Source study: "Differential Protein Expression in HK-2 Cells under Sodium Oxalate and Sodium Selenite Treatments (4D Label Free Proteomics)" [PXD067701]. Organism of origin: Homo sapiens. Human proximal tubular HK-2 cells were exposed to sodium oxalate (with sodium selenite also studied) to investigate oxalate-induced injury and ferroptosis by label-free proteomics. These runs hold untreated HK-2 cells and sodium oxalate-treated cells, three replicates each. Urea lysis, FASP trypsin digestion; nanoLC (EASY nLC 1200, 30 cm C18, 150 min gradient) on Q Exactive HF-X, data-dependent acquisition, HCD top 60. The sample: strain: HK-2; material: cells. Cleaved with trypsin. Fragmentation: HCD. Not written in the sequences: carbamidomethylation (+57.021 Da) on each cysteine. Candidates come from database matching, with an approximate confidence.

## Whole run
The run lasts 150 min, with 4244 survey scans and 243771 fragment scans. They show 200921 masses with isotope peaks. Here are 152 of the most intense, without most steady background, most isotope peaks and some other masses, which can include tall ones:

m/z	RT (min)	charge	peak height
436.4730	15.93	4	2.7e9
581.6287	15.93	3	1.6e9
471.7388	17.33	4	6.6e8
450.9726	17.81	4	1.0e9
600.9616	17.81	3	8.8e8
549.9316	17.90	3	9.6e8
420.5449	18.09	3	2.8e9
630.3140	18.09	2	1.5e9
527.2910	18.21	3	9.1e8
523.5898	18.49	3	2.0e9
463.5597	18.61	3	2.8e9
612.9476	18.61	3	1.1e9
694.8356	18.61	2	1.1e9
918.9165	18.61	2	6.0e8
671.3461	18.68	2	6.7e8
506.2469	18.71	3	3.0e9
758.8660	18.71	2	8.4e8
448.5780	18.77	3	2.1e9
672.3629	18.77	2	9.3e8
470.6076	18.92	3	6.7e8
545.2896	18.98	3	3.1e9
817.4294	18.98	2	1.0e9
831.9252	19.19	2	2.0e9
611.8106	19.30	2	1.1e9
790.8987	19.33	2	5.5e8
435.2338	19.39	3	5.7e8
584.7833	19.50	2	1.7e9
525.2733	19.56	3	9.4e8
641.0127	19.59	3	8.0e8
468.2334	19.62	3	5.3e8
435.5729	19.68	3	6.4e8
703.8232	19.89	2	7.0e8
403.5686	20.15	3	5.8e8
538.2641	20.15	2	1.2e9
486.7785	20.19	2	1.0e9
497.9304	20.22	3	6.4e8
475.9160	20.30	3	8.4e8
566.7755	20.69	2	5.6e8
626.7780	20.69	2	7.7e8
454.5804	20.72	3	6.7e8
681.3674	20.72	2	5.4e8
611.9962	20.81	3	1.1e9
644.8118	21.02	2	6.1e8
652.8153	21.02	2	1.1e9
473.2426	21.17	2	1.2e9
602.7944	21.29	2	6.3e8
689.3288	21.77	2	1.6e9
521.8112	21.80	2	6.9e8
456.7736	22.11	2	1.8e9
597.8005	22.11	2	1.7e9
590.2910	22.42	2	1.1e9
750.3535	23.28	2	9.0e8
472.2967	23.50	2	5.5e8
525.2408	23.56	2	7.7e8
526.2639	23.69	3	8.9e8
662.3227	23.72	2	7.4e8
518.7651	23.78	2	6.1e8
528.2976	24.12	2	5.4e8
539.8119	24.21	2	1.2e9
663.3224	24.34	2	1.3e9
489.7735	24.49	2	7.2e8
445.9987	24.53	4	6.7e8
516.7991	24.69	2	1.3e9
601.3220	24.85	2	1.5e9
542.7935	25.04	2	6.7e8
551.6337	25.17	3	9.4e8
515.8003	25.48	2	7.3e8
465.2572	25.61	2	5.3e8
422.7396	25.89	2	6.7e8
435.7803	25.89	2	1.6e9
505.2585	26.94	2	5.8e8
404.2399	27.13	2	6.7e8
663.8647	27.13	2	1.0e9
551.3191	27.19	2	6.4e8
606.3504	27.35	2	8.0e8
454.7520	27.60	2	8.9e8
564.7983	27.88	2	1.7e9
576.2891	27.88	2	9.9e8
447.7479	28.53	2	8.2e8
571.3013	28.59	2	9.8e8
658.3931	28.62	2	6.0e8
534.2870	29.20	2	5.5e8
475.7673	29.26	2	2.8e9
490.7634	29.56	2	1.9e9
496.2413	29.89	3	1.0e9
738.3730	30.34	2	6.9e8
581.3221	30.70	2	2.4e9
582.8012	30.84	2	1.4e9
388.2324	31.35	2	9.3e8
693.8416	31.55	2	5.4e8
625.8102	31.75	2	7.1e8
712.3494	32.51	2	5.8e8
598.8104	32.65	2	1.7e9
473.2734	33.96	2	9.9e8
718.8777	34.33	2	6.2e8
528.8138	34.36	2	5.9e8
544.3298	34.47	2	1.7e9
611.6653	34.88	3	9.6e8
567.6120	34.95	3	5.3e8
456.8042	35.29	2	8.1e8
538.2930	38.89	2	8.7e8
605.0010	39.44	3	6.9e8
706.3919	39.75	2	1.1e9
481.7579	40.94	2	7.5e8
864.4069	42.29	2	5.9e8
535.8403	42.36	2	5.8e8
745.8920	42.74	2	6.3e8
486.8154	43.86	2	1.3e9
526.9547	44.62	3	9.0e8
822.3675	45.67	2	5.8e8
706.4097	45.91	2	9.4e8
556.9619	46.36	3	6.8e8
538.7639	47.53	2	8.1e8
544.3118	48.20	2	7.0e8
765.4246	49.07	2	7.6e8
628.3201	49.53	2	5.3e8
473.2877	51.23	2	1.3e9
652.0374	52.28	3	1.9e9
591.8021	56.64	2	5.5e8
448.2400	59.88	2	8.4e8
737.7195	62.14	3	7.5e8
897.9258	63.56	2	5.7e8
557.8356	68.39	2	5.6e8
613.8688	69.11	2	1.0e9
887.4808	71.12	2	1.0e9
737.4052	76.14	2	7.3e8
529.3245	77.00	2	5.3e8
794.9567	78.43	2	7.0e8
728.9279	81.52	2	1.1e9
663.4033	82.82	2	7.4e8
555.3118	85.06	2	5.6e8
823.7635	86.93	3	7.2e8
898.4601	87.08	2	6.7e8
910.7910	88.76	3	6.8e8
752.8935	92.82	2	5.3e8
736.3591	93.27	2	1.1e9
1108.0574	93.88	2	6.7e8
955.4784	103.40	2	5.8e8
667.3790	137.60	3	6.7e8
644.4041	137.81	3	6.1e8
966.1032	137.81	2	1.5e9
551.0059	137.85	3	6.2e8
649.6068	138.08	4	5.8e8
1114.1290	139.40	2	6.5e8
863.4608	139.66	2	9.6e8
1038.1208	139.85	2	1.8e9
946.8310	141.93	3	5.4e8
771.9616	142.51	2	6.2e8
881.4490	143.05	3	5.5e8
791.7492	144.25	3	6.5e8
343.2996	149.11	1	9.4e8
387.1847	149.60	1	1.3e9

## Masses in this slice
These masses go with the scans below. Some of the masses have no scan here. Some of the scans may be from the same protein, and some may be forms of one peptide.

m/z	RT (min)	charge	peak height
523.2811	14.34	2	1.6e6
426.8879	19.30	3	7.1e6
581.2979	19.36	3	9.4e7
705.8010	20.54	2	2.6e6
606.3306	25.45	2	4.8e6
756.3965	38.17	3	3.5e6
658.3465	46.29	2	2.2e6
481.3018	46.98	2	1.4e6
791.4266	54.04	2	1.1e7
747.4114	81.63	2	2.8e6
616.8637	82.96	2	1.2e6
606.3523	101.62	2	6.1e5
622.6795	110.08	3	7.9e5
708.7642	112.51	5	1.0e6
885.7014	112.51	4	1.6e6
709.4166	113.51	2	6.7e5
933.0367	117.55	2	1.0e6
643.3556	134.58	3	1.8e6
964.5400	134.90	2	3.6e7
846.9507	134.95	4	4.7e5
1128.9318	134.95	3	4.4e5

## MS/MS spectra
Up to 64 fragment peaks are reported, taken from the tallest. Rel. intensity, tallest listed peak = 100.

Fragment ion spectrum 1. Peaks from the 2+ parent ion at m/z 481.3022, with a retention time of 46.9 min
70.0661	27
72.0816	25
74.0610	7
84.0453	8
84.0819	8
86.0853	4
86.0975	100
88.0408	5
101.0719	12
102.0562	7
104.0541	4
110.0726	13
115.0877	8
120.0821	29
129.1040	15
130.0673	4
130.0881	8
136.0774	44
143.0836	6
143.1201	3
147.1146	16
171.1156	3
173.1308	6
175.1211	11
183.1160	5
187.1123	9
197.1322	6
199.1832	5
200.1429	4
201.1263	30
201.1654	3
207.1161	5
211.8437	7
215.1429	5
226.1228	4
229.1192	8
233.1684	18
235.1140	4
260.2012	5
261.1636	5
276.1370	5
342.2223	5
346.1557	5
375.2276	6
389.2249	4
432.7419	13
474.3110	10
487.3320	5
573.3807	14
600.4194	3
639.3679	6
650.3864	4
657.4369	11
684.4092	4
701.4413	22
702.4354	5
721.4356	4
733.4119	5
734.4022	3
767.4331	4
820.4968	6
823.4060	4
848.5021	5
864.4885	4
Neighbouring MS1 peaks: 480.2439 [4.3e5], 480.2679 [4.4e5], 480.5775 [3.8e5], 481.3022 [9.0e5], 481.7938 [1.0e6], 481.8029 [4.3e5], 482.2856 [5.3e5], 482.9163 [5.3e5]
Proposed peptide: IFQVVISR
Posterior probability: 90%
Assignments: 86.0975 [imm. L/I]; 120.0821 [imm. F]; 72.0816 [imm. V]; 701.4413 [y6]; 233.1684 [a2]; 573.3807 [y5]; 101.0719 [imm. Q]; 175.1211 [y1]; 474.3110 [y4]; 84.0453 [imm. Q-NH3]; 342.2223 [y6-H2O^2+]; 261.1636 [b2]; 684.4092 [y6-NH3]; 389.2249 [b3]

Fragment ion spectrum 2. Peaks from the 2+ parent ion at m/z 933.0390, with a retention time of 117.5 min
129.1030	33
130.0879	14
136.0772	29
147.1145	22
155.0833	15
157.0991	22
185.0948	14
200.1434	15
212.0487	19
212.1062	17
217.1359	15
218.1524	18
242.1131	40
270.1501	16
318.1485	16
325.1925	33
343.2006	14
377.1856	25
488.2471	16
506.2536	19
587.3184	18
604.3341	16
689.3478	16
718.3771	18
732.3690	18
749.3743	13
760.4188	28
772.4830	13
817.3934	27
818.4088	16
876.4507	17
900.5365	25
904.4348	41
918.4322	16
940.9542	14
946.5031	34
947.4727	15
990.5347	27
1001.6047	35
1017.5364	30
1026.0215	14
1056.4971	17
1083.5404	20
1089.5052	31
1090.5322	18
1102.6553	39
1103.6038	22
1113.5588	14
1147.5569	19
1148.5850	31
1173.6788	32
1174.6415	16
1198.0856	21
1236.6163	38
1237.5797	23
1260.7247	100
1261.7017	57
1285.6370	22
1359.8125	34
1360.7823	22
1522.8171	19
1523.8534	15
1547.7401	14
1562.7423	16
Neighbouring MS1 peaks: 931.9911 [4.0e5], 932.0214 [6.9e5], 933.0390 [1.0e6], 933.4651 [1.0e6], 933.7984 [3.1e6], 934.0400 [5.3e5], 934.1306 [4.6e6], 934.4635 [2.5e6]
Proposed peptide: LGTAYVSATTGAVATALGLK
Posterior probability: 90%
Assignments: 1260.7247 [y14]; 1102.6553 [y12]; 1001.6047 [y11]; 325.1925 [b4-H2O]; 129.1030 [y1-H2O]; 1173.6788 [y13]; 136.0772 [imm. Y]; 900.5365 [y10]; 147.1145 [y1]; 1522.8171 [y16]; 506.2536 [b5]; 587.3184 [b6-H2O]; 488.2471 [b5-H2O]; 947.4727 [b10-H2O]; 343.2006 [b4]; 130.0879 [y1-NH3]; 772.4830 [y8]

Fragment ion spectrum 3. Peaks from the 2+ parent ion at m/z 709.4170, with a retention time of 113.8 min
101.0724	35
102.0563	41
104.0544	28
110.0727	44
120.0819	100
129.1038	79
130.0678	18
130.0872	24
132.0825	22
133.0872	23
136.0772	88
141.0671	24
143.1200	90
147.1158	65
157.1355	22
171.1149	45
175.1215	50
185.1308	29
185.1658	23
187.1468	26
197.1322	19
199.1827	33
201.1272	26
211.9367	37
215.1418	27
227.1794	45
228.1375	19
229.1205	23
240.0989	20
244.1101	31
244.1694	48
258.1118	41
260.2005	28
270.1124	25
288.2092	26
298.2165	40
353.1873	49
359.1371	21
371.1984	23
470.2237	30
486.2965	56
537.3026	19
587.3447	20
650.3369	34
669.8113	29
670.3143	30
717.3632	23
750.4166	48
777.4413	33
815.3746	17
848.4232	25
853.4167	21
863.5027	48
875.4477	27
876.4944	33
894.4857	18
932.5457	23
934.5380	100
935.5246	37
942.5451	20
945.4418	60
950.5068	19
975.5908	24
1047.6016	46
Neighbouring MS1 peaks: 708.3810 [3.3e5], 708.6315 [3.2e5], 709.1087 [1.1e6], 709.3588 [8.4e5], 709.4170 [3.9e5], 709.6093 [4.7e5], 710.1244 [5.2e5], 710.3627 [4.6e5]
Proposed peptide: EQLLALYVAEIR
Posterior probability: 99%
Assignments: 934.5380 [y8]; 136.0772 [imm. Y]; 175.1215 [y1]; 353.1873 [b3-H2O]; 750.4166 [y6]; 863.5027 [y7]; 1047.6016 [y9]; 102.0563 [a1]; 258.1118 [b2]; 101.0724 [imm. Q]; 371.1984 [b3]; 240.0989 [b2-H2O]; 587.3447 [y5]; 537.3026 [b5-H2O]

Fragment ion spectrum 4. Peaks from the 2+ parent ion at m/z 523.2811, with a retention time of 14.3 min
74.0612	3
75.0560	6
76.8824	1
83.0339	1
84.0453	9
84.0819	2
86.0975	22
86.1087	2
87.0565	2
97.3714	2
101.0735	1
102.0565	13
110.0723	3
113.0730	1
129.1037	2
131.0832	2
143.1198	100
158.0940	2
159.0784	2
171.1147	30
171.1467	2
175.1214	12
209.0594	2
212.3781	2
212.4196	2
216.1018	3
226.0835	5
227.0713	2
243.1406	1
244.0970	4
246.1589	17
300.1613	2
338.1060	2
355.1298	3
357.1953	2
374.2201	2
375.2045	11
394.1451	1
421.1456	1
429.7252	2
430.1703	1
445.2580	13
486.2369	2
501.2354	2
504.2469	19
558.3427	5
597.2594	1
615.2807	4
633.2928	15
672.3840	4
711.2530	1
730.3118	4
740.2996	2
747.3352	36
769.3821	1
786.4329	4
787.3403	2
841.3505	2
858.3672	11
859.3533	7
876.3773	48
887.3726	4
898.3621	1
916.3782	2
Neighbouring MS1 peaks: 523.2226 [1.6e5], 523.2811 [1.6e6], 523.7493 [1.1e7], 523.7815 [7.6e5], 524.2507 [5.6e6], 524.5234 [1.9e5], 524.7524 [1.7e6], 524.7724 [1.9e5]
Proposed peptide: ASTNNIAQAR
Posterior probability: 75%
Runners-up: SATNNIAQAR - 25%
Assignments (best match): 86.0975 [imm. L/I]; 246.1589 [y2]; 445.2580 [y4]; 175.1214 [y1]; 84.0453 [imm. Q-NH3]; 558.3427 [y5]; 672.3840 [y6]; 786.4329 [y7]; 74.0612 [imm. T]; 374.2201 [y3]; 158.0940 [y1-NH3]; 159.0784 [b2]; 357.1953 [y3-NH3]; 87.0565 [imm. N]; 131.0832 [a2]; 101.0735 [imm. Q]

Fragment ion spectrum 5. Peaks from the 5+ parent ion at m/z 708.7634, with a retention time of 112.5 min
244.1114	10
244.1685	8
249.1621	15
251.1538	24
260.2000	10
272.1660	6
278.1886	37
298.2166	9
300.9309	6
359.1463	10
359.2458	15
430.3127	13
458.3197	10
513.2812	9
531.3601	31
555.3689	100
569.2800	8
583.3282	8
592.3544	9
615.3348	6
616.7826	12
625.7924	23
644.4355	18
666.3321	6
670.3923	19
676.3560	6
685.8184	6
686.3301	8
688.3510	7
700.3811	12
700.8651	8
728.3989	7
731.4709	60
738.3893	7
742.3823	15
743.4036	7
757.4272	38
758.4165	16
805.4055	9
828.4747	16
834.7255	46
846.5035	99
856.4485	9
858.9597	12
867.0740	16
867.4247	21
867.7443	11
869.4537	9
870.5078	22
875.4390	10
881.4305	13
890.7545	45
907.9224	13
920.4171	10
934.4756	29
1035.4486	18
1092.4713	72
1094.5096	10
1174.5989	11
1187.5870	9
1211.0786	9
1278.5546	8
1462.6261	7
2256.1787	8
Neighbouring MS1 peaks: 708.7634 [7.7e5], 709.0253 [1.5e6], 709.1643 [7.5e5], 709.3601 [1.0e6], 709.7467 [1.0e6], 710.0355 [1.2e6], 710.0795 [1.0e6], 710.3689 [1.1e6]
Proposed peptide: HLDLIYNFGCHLTDDYRPGVDPALSDPVLAR
Posterior probability: 90%
Assignments: 555.3689 [y5]; 834.7255 [b21^3+]; 890.7545 [b23^3+]; 757.4272 [y7]; 278.1886 [y5^2+]; 251.1538 [b2]; 870.5078 [y8]; 670.3923 [y6]; 867.0740 [b22^3+]; 359.2458 [y3]; 907.9224 [b15^2+]; 458.3197 [y4]; 869.4537 [b7]; 592.3544 [b5]; 685.8184 [b11^2+]

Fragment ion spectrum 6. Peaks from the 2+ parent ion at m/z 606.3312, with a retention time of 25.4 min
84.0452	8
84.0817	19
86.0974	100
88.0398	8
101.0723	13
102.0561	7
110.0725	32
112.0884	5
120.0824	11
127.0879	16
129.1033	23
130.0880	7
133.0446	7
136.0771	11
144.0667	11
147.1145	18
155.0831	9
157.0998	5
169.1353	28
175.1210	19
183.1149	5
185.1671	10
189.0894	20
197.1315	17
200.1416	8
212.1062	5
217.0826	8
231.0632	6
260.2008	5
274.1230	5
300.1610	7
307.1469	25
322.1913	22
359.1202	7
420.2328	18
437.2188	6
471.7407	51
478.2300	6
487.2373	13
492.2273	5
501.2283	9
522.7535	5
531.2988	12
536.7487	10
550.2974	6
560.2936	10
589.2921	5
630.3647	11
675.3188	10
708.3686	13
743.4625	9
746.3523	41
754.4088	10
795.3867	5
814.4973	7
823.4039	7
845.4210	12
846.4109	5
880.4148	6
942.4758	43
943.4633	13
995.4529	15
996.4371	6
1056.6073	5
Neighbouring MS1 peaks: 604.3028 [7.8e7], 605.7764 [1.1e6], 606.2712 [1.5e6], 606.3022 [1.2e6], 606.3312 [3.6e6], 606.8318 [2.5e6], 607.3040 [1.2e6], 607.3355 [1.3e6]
Proposed peptide: VGIPVADEAGQR
Posterior probability: 99%
Assignments: 86.0974 [imm. L/I]; 471.7407 [y9^2+]; 942.4758 [y9]; 746.3523 [y7]; 129.1033 [a2]; 175.1210 [y1]; 101.0723 [imm. Q]; 845.4210 [y8]; 675.3188 [y6]; 88.0398 [imm. D]; 84.0452 [imm. E-H2O]; 102.0561 [imm. E]; 112.0884 [imm. R-NH3]; 157.0998 [b2]

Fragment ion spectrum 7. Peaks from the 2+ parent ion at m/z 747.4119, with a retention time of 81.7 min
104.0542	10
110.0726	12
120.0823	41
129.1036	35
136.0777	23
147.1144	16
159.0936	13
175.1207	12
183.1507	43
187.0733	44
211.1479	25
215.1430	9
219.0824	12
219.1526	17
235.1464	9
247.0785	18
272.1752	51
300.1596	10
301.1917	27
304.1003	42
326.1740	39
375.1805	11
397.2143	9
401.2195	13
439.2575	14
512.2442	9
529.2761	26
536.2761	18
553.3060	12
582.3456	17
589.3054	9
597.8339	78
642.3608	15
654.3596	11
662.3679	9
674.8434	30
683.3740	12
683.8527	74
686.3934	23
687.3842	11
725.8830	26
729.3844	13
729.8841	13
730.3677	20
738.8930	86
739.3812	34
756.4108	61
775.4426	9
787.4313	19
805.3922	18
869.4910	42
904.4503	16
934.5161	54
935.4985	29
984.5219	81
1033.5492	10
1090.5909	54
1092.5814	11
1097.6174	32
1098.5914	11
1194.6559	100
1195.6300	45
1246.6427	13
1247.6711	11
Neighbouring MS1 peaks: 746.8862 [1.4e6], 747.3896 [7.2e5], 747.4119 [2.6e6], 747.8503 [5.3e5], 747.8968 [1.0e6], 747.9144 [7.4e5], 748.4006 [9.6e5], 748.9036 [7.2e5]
Proposed peptide: GELPLDINIQEPR
Posterior probability: 99%
Assignments: 1194.6559 [y10]; 738.8930 [parent-NH3^2+]; 984.5219 [y8]; 597.8339 [y10^2+]; 756.4108 [y6]; 272.1752 [y2]; 187.0733 [b2]; 183.1507 [internal LP-CO]; 869.4910 [y7]; 326.1740 [internal PLD]; 739.3812 [y6-NH3]; 1097.6174 [y9]; 529.2761 [y4]; 211.1479 [internal LP]; 642.3608 [y5]; 439.2575 [internal LPLD]; 401.2195 [y3]; 553.3060 [internal PLDIN]; 175.1207 [y1]; 300.1596 [b3]; 397.2143 [b4]; 512.2442 [y4-NH3]

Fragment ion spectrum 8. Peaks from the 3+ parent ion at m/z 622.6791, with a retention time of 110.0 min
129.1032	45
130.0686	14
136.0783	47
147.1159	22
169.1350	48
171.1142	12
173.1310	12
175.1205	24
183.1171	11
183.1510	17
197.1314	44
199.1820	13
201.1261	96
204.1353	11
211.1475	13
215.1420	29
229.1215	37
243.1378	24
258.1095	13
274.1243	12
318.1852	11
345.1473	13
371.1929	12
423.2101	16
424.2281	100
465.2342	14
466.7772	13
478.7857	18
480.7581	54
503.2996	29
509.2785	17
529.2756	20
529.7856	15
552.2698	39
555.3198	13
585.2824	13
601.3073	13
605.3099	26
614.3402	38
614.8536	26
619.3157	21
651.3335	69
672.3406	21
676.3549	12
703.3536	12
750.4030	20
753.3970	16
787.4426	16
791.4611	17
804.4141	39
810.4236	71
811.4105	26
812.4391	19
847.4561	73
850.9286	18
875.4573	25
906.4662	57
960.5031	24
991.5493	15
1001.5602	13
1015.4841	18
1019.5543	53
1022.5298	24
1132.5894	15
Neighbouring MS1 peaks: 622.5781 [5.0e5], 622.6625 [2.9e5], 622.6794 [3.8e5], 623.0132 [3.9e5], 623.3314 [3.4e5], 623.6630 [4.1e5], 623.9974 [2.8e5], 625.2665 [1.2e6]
Proposed peptide: DLAALLHDGIPVVSSSSGK
Posterior probability: 99%
Assignments: 424.2281 [y9^2+]; 201.1261 [a2]; 847.4561 [y9]; 651.3335 [y7]; 906.4662 [b9]; 1019.5543 [b10]; 129.1032 [y1-H2O]; 552.2698 [y6]; 229.1215 [b2]; 750.4030 [y8]; 509.2785 [y11^2+]; 1132.5894 [y12]; 465.2342 [y5]; 1001.5602 [b10-H2O]; 371.1929 [b4]; 204.1353 [y2]

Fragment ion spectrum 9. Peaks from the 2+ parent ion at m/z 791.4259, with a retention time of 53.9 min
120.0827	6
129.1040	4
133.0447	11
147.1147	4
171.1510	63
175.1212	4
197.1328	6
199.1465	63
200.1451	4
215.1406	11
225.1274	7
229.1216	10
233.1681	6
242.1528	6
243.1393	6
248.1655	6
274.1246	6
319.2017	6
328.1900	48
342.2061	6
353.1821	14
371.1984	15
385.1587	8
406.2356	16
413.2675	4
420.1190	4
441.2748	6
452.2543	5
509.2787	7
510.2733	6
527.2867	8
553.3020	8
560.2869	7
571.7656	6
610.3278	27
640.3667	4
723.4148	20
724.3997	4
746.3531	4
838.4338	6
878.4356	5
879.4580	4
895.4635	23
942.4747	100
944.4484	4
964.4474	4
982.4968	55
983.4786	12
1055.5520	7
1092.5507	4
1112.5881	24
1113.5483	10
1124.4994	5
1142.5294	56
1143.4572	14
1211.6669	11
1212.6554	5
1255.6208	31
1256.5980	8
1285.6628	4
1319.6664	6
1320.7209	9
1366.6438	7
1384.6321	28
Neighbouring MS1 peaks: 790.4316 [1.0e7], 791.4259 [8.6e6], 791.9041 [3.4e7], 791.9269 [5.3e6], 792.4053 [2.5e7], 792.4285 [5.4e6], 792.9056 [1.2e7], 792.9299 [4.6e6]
Compared with scan 6, this peptide measures about 370.19 Da heavier. The peaks in common include that scan's y1, y7 and y9. Moved by the same mass: that scan's b2 to 527.2867 (b5 here).
Proposed peptide: ELQVGIPVADEAGQR
Posterior probability: 99%
Assignments: 942.4747 [y9]; 1112.5881 [y11]; 371.1984 [b3]; 353.1821 [b3-H2O]; 1211.6669 [y12]; 215.1406 [a2]; 527.2867 [b5]; 509.2787 [b5-H2O]; 560.2869 [y5]; 225.1274 [b2-H2O]; 1055.5520 [y10]; 243.1393 [b2]; 452.2543 [b4-H2O]; 175.1212 [y1]; 640.3667 [b6]; 746.3531 [y7]

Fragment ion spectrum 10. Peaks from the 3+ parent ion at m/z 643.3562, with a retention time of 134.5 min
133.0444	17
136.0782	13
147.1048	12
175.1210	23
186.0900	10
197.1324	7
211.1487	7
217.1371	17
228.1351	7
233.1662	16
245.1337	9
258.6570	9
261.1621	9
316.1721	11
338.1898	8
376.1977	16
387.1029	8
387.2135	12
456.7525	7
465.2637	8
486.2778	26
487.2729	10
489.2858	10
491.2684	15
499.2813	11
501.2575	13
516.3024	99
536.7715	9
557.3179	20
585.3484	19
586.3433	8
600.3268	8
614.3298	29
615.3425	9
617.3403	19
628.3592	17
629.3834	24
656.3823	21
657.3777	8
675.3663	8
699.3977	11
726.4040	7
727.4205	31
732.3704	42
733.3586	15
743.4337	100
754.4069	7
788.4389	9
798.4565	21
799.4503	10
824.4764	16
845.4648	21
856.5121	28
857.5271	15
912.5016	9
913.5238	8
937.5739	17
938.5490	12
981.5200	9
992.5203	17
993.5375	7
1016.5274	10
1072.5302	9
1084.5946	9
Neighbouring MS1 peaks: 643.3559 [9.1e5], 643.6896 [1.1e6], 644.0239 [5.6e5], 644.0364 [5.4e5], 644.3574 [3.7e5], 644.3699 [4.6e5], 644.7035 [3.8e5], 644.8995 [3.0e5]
Proposed peptide: VPFAAVAAANCINIPLMR
Posterior probability: 98%
Assignments: 743.4337 [y6]; 516.3024 [y4]; 727.4205 [b8]; 856.5121 [y7]; 486.2778 [b5]; 629.3834 [y5]; 175.1210 [y1]; 798.4565 [b9]; 656.3823 [b7]; 585.3484 [b6]; 217.1371 [internal LM-CO]; 133.0444 [imm. C(cam)]; 499.2813 [y4-NH3]; 186.0900 [internal AN]; 1016.5274 [y8]; 258.6570 [y4^2+]; 1072.5302 [b11]; 245.1337 [internal LM]; 912.5016 [b10]; 726.4040 [y6-NH3]; 228.1351 [internal IN]; 197.1324 [b2]

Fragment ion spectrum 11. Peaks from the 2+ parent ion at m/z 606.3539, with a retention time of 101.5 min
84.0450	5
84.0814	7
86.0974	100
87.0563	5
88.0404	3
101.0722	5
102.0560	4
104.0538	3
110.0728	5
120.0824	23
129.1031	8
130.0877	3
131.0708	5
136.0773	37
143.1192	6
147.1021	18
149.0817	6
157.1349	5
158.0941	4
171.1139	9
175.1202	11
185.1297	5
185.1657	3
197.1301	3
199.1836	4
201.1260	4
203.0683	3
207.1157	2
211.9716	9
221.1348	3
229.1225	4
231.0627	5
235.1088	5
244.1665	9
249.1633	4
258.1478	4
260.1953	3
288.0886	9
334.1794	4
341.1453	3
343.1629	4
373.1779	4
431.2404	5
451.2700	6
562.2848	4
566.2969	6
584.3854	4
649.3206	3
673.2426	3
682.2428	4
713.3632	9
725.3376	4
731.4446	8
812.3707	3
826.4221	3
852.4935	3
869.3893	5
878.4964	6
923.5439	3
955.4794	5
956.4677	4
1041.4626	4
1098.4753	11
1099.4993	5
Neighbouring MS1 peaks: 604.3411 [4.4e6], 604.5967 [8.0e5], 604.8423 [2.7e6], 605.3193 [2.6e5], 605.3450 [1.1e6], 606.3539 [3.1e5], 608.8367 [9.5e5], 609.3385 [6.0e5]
Proposed peptide: IGYFFVLQPK
Posterior probability: 35%
Runners-up: something else - 65%
Assignments: 86.0974 [imm. L/I]; 136.0773 [imm. Y]; 120.0824 [imm. F]; 244.1665 [y2]; 171.1139 [b2]; 129.1031 [y1-H2O]; 731.4446 [y6]; 84.0814 [imm. K-NH3]; 143.1192 [a2]; 878.4964 [y7]; 101.0722 [imm. Q]; 431.2404 [y7-NH3^2+]; 84.0450 [imm. Q-NH3]; 334.1794 [b3]; 584.3854 [y5]; 130.0877 [y1-NH3]

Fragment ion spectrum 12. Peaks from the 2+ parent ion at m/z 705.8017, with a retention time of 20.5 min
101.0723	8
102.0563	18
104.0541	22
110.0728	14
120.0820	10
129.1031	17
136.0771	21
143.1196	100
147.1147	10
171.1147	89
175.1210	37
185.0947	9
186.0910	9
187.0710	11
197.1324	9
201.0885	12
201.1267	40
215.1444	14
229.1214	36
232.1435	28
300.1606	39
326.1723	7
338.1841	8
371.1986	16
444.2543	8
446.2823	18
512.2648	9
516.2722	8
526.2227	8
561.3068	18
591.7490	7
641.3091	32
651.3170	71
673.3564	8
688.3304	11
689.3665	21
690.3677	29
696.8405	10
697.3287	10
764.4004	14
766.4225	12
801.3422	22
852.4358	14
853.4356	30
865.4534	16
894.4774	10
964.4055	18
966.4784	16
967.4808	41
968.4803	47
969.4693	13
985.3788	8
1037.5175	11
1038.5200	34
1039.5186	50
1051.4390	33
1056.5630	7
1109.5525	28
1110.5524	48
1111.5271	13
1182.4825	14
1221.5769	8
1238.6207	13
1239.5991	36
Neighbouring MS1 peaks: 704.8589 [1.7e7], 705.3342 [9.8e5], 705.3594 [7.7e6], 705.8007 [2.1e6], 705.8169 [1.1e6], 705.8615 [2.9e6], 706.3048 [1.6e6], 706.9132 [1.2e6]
Proposed peptide: DLMSYCEEHAR
Posterior probability: 99%
Assignments: 201.1267 [a2]; 175.1210 [y1]; 229.1214 [b2]; 1051.4390 [y8]; 641.3091 [y5]; 104.0541 [imm. M]; 801.3422 [y6]; 136.0771 [imm. Y]; 102.0563 [imm. E]; 964.4055 [y7]; 110.0728 [imm. H]; 1182.4825 [y9]; 512.2648 [y4]; 526.2227 [y8^2+]; 591.7490 [y9^2+]

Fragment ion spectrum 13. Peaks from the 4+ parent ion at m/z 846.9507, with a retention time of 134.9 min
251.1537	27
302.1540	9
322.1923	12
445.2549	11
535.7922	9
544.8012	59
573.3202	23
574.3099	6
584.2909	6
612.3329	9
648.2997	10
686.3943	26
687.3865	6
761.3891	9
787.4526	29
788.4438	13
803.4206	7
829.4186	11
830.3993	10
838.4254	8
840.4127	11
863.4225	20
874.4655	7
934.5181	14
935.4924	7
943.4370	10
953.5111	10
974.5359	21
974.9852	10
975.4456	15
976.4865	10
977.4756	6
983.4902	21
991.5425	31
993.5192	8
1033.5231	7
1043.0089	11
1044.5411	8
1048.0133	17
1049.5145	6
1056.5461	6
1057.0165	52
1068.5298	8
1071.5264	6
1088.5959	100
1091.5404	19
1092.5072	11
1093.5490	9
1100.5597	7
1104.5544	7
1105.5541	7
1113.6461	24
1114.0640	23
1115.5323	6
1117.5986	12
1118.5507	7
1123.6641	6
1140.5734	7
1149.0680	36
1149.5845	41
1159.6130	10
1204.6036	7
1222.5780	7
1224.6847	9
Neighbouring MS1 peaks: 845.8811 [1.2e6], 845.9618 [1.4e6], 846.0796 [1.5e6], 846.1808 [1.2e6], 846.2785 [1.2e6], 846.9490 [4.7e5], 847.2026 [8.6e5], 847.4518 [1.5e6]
Proposed peptide: LHAFDQQLDLELRPDSSFLAPGFTLQNVGR
Posterior probability: 99%
Assignments: 1088.5959 [y10]; 544.8012 [y10^2+]; 1057.0165 [b18^2+]; 1149.0680 [b20^2+]; 991.5425 [y9]; 787.4526 [y7]; 251.1537 [b2]; 686.3943 [y6]; 573.3202 [y5]; 983.4902 [b17^2+]; 1048.0133 [b18-H2O^2+]; 934.5181 [y8]; 322.1923 [b3]; 445.2549 [y4]; 840.4127 [b7]; 1159.6130 [y11]; 974.9852 [b17-NH3^2+]; 953.5111 [b8]; 535.7922 [y10-H2O^2+]; 302.1540 [internal PGF]; 1068.5298 [b9]; 1104.5544 [b19-H2O^2+]; 935.4924 [b8-H2O]; 1140.5734 [b20-NH3^2+]; 584.2909 [b5]

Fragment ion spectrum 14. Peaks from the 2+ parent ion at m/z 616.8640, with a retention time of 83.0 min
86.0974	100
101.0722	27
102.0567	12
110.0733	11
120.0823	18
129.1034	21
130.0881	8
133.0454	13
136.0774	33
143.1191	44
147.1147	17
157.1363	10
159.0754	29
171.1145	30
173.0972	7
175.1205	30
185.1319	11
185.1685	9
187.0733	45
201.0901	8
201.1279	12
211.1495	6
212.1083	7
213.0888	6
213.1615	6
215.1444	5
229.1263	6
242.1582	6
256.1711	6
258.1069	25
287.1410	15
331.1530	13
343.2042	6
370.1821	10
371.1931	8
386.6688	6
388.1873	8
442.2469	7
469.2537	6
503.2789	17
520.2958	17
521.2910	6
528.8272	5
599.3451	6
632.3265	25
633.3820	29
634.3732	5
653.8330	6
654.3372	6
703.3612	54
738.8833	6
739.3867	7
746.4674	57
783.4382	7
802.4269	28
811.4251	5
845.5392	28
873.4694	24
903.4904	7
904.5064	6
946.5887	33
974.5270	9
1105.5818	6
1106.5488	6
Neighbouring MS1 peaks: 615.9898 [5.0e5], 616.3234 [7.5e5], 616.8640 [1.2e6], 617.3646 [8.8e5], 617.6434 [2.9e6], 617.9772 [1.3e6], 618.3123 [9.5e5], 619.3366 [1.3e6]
Proposed peptide: TGQTVLLTLMR
Posterior probability: 99%
Assignments: 86.0974 [imm. L/I]; 746.4674 [y6]; 946.5887 [y8]; 175.1205 [y1]; 159.0754 [b2]; 633.3820 [y5]; 845.5392 [y7]; 101.0722 [imm. Q]; 520.2958 [y4]; 287.1410 [b3]; 388.1873 [b4]; 528.8272 [y9-H2O^2+]

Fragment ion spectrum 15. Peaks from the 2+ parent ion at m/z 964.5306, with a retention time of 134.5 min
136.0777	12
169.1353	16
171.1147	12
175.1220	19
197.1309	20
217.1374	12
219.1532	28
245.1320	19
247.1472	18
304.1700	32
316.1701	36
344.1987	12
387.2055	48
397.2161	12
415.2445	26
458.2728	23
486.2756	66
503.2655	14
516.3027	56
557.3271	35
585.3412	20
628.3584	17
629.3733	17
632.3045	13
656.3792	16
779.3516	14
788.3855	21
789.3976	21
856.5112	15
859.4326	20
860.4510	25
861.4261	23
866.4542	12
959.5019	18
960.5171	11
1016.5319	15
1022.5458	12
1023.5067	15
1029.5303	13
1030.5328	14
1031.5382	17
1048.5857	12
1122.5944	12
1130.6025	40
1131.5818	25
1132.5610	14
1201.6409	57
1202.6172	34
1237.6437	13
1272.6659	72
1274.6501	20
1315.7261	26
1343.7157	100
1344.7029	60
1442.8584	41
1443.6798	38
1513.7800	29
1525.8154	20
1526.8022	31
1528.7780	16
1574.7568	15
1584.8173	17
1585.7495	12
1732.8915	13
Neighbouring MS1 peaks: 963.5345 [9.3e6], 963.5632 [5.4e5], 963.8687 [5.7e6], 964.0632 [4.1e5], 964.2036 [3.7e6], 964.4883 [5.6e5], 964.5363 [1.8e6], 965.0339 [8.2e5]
The same neutral mass as scan 10, at another charge and at about the same time. Shared peaks include scan 10's b5, b6, b7, y1, y4, y5, y7 and y8.
Proposed peptide: VPFAAVAAANCINIPLMR
Posterior probability: 99%
Assignments: 1343.7157 [y12]; 1272.6659 [y11]; 486.2756 [b5]; 1201.6409 [y10]; 516.3027 [y4]; 387.2055 [internal PFAA]; 1130.6025 [y9]; 316.1701 [internal PFA]; 1513.7800 [y14]; 585.3412 [b6]; 197.1309 [b2]; 175.1220 [y1]; 1584.8173 [y15]; 629.3733 [y5]; 656.3792 [b7]; 169.1353 [a2]; 1016.5319 [y8]; 856.5112 [y7]; 344.1987 [b3]; 397.2161 [b4-H2O]; 866.4542 [y16^2+]

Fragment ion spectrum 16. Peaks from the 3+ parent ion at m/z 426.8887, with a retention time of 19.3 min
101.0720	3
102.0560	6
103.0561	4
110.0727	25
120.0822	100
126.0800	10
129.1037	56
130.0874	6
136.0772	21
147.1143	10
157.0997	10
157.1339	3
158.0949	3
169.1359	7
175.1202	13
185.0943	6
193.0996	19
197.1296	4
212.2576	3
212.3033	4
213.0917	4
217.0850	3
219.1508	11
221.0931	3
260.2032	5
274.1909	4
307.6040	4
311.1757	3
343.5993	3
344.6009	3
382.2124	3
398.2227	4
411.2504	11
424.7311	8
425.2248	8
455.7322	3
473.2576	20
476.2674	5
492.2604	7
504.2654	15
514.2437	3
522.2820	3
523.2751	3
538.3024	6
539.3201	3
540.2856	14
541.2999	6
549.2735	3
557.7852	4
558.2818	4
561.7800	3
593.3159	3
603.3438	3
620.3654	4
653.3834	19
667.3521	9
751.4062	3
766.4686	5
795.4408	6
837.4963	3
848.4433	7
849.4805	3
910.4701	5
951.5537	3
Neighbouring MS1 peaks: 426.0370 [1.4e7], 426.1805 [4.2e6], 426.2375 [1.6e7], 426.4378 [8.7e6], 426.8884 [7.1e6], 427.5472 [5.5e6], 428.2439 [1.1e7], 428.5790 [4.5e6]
Proposed peptide: GVDPDKELSYR
Posterior probability: 99%
Assignments: 129.1037 [a2]; 136.0772 [imm. Y]; 504.2654 [y8^2+]; 175.1202 [y1]; 157.0997 [b2]; 667.3521 [y5]; 102.0560 [imm. E]; 538.3024 [y4]; 795.4408 [y6]; 910.4701 [y7]; 398.2227 [y6^2+]; 561.7800 [y9^2+]; 158.0949 [y1-NH3]

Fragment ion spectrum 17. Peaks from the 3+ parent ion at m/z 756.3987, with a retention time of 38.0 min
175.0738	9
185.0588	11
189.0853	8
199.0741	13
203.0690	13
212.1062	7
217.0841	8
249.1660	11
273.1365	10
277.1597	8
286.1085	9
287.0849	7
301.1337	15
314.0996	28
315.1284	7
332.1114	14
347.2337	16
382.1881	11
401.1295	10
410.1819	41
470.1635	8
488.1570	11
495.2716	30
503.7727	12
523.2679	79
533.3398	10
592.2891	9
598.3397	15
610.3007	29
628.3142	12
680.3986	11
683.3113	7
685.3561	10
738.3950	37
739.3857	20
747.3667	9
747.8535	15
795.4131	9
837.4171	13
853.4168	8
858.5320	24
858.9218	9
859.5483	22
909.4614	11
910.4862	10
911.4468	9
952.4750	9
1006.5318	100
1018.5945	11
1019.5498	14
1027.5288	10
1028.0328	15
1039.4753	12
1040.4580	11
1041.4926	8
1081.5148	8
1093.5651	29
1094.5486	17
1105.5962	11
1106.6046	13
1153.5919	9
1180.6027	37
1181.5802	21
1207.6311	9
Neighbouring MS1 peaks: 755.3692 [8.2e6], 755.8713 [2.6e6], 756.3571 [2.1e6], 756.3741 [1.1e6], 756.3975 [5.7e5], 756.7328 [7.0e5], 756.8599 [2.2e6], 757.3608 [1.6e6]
Proposed peptide: ETVGKKEPTGFSLNNPMYVR
Posterior probability: 60%
Runners-up: something else - 40%
Assignments: 1006.5318 [y8]; 1093.5651 [y9]; 1027.5288 [b10]

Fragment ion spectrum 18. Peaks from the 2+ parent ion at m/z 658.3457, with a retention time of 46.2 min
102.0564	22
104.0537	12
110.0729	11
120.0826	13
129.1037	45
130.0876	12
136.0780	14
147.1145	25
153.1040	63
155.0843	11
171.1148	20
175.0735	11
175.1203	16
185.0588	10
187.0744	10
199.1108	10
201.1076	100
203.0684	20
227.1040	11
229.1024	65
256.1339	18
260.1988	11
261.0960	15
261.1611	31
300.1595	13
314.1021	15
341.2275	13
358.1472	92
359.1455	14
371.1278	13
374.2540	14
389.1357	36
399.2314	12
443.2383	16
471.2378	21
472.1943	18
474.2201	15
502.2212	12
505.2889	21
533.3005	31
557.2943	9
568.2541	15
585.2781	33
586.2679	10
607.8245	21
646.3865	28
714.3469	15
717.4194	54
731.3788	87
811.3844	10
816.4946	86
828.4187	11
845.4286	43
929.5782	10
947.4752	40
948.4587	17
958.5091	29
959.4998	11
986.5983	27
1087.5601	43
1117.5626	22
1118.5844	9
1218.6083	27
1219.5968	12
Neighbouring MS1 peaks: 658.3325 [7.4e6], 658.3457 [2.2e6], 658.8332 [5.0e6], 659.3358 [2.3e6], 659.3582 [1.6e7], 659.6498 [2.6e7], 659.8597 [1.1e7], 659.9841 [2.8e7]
Proposed peptide: TPGITEDQLWR
Posterior probability: 55%
Runners-up: something else - 45%
Assignments: 947.4752 [y7]; 1117.5626 [y9]; 102.0564 [imm. E]; 607.8245 [y10^2+]; 171.1148 [a2]; 256.1339 [b3]; 175.1203 [y1]; 714.3469 [b7]; 828.4187 [y6-H2O]; 199.1108 [b2]

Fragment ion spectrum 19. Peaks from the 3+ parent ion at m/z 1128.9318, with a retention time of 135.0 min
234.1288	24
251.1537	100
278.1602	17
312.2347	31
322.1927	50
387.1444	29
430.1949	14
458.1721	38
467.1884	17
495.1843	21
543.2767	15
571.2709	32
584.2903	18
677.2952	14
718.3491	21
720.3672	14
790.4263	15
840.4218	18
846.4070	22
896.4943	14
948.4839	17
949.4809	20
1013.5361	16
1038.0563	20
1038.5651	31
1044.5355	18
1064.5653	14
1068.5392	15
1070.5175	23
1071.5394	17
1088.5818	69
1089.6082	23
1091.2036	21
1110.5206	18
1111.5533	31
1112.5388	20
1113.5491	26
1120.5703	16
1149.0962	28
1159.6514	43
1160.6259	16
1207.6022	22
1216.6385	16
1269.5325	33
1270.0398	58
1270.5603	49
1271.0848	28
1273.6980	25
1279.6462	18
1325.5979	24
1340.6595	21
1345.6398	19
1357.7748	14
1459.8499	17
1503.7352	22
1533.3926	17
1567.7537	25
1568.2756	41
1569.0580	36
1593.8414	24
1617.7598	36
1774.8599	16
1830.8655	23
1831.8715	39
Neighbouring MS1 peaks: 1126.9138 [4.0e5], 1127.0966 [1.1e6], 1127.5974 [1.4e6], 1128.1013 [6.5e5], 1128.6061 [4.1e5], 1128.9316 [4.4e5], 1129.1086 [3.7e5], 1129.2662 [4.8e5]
The same neutral mass as scan 13, in a different charge state and at about the same time. Shared peaks include that scan's b2, b3, b5, b7, b9 and y10.
Proposed peptide: LHAFDQQLDLELRPDSSFLAPGFTLQNVGR
Posterior probability: 90%
Assignments: 251.1537 [b2]; 1088.5818 [y10]; 322.1927 [b3]; 1159.6514 [y11]; 1568.2756 [b28-H2O^2+]; 1038.5651 [y19^2+ 13C]; 1149.0962 [b20^2+]; 1113.5491 [b19^2+]; 1593.8414 [y15]; 846.4070 [y16-NH3^2+]; 1038.0563 [y19^2+]; 840.4218 [b7]; 584.2903 [b5]; 1071.5394 [y10-NH3]; 1216.6385 [y22^2+]; 1774.8599 [b15-NH3]; 1068.5392 [b9]; 790.4263 [b13^2+]

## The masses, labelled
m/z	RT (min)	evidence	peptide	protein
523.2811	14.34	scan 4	ASTNNIAQAR (uncertain)	GNG12, if the peptide is right
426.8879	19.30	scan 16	GVDPDKELSYR	CCNT1
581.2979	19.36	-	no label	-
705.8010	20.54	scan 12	DLMSYCEEHAR	GNG12
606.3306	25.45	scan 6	VGIPVADEAGQR	SFXN3
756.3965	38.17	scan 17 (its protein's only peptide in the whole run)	ETVGKKEPTGFSLNNPMYVR (uncertain)	SAXO4, if the peptide is right (rests on one peptide)
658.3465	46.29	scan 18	TPGITEDQLWR (uncertain)	SFXN3, if the peptide is right
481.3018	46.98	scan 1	IFQVVISR	SFXN3
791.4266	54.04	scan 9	ELQVGIPVADEAGQR	SFXN3
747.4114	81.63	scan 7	GELPLDINIQEPR	SFXN3
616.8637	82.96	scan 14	TGQTVLLTLMR	MPDZ
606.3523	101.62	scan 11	IGYFFVLQPK (only a guess)	ADAMTS1, if the peptide is right
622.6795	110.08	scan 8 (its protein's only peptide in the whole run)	DLAALLHDGIPVVSSSSGK	APAF1 (rests on one peptide)
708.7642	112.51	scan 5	HLDLIYNFGCHLTDDYRPGVDPALSDPVLAR	DAXX
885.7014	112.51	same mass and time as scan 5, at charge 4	HLDLIYNFGCHLTDDYRPGVDPALSDPVLAR	DAXX
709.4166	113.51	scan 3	EQLLALYVAEIR	DAXX
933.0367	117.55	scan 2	LGTAYVSATTGAVATALGLK	SFXN3
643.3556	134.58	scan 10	VPFAAVAAANCINIPLMR	SFXN3 (or a close relative)
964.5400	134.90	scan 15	VPFAAVAAANCINIPLMR	SFXN3 (or a close relative)
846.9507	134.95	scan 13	LHAFDQQLDLELRPDSSFLAPGFTLQNVGR	ADAMTS1
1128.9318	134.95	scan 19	LHAFDQQLDLELRPDSSFLAPGFTLQNVGR	ADAMTS1

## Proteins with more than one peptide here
- Scans 1, 2, 6, 7, 9, 10 and 15: 6 peptides of Sideroflexin-3 (SFXN3, Q9BWM7). These scans cover residues 2-14, 146-165, 179-196, 199-213 and 225-232 of its 321 residues. 1 of the peptides could also come from a close relative. Scan 18 may belong here too.
- Scans 3 and 5: 2 peptides of Death domain-associated protein 6 (DAXX, Q9UER7). These scans cover residues 192-203 and 329-359 of its 740 residues.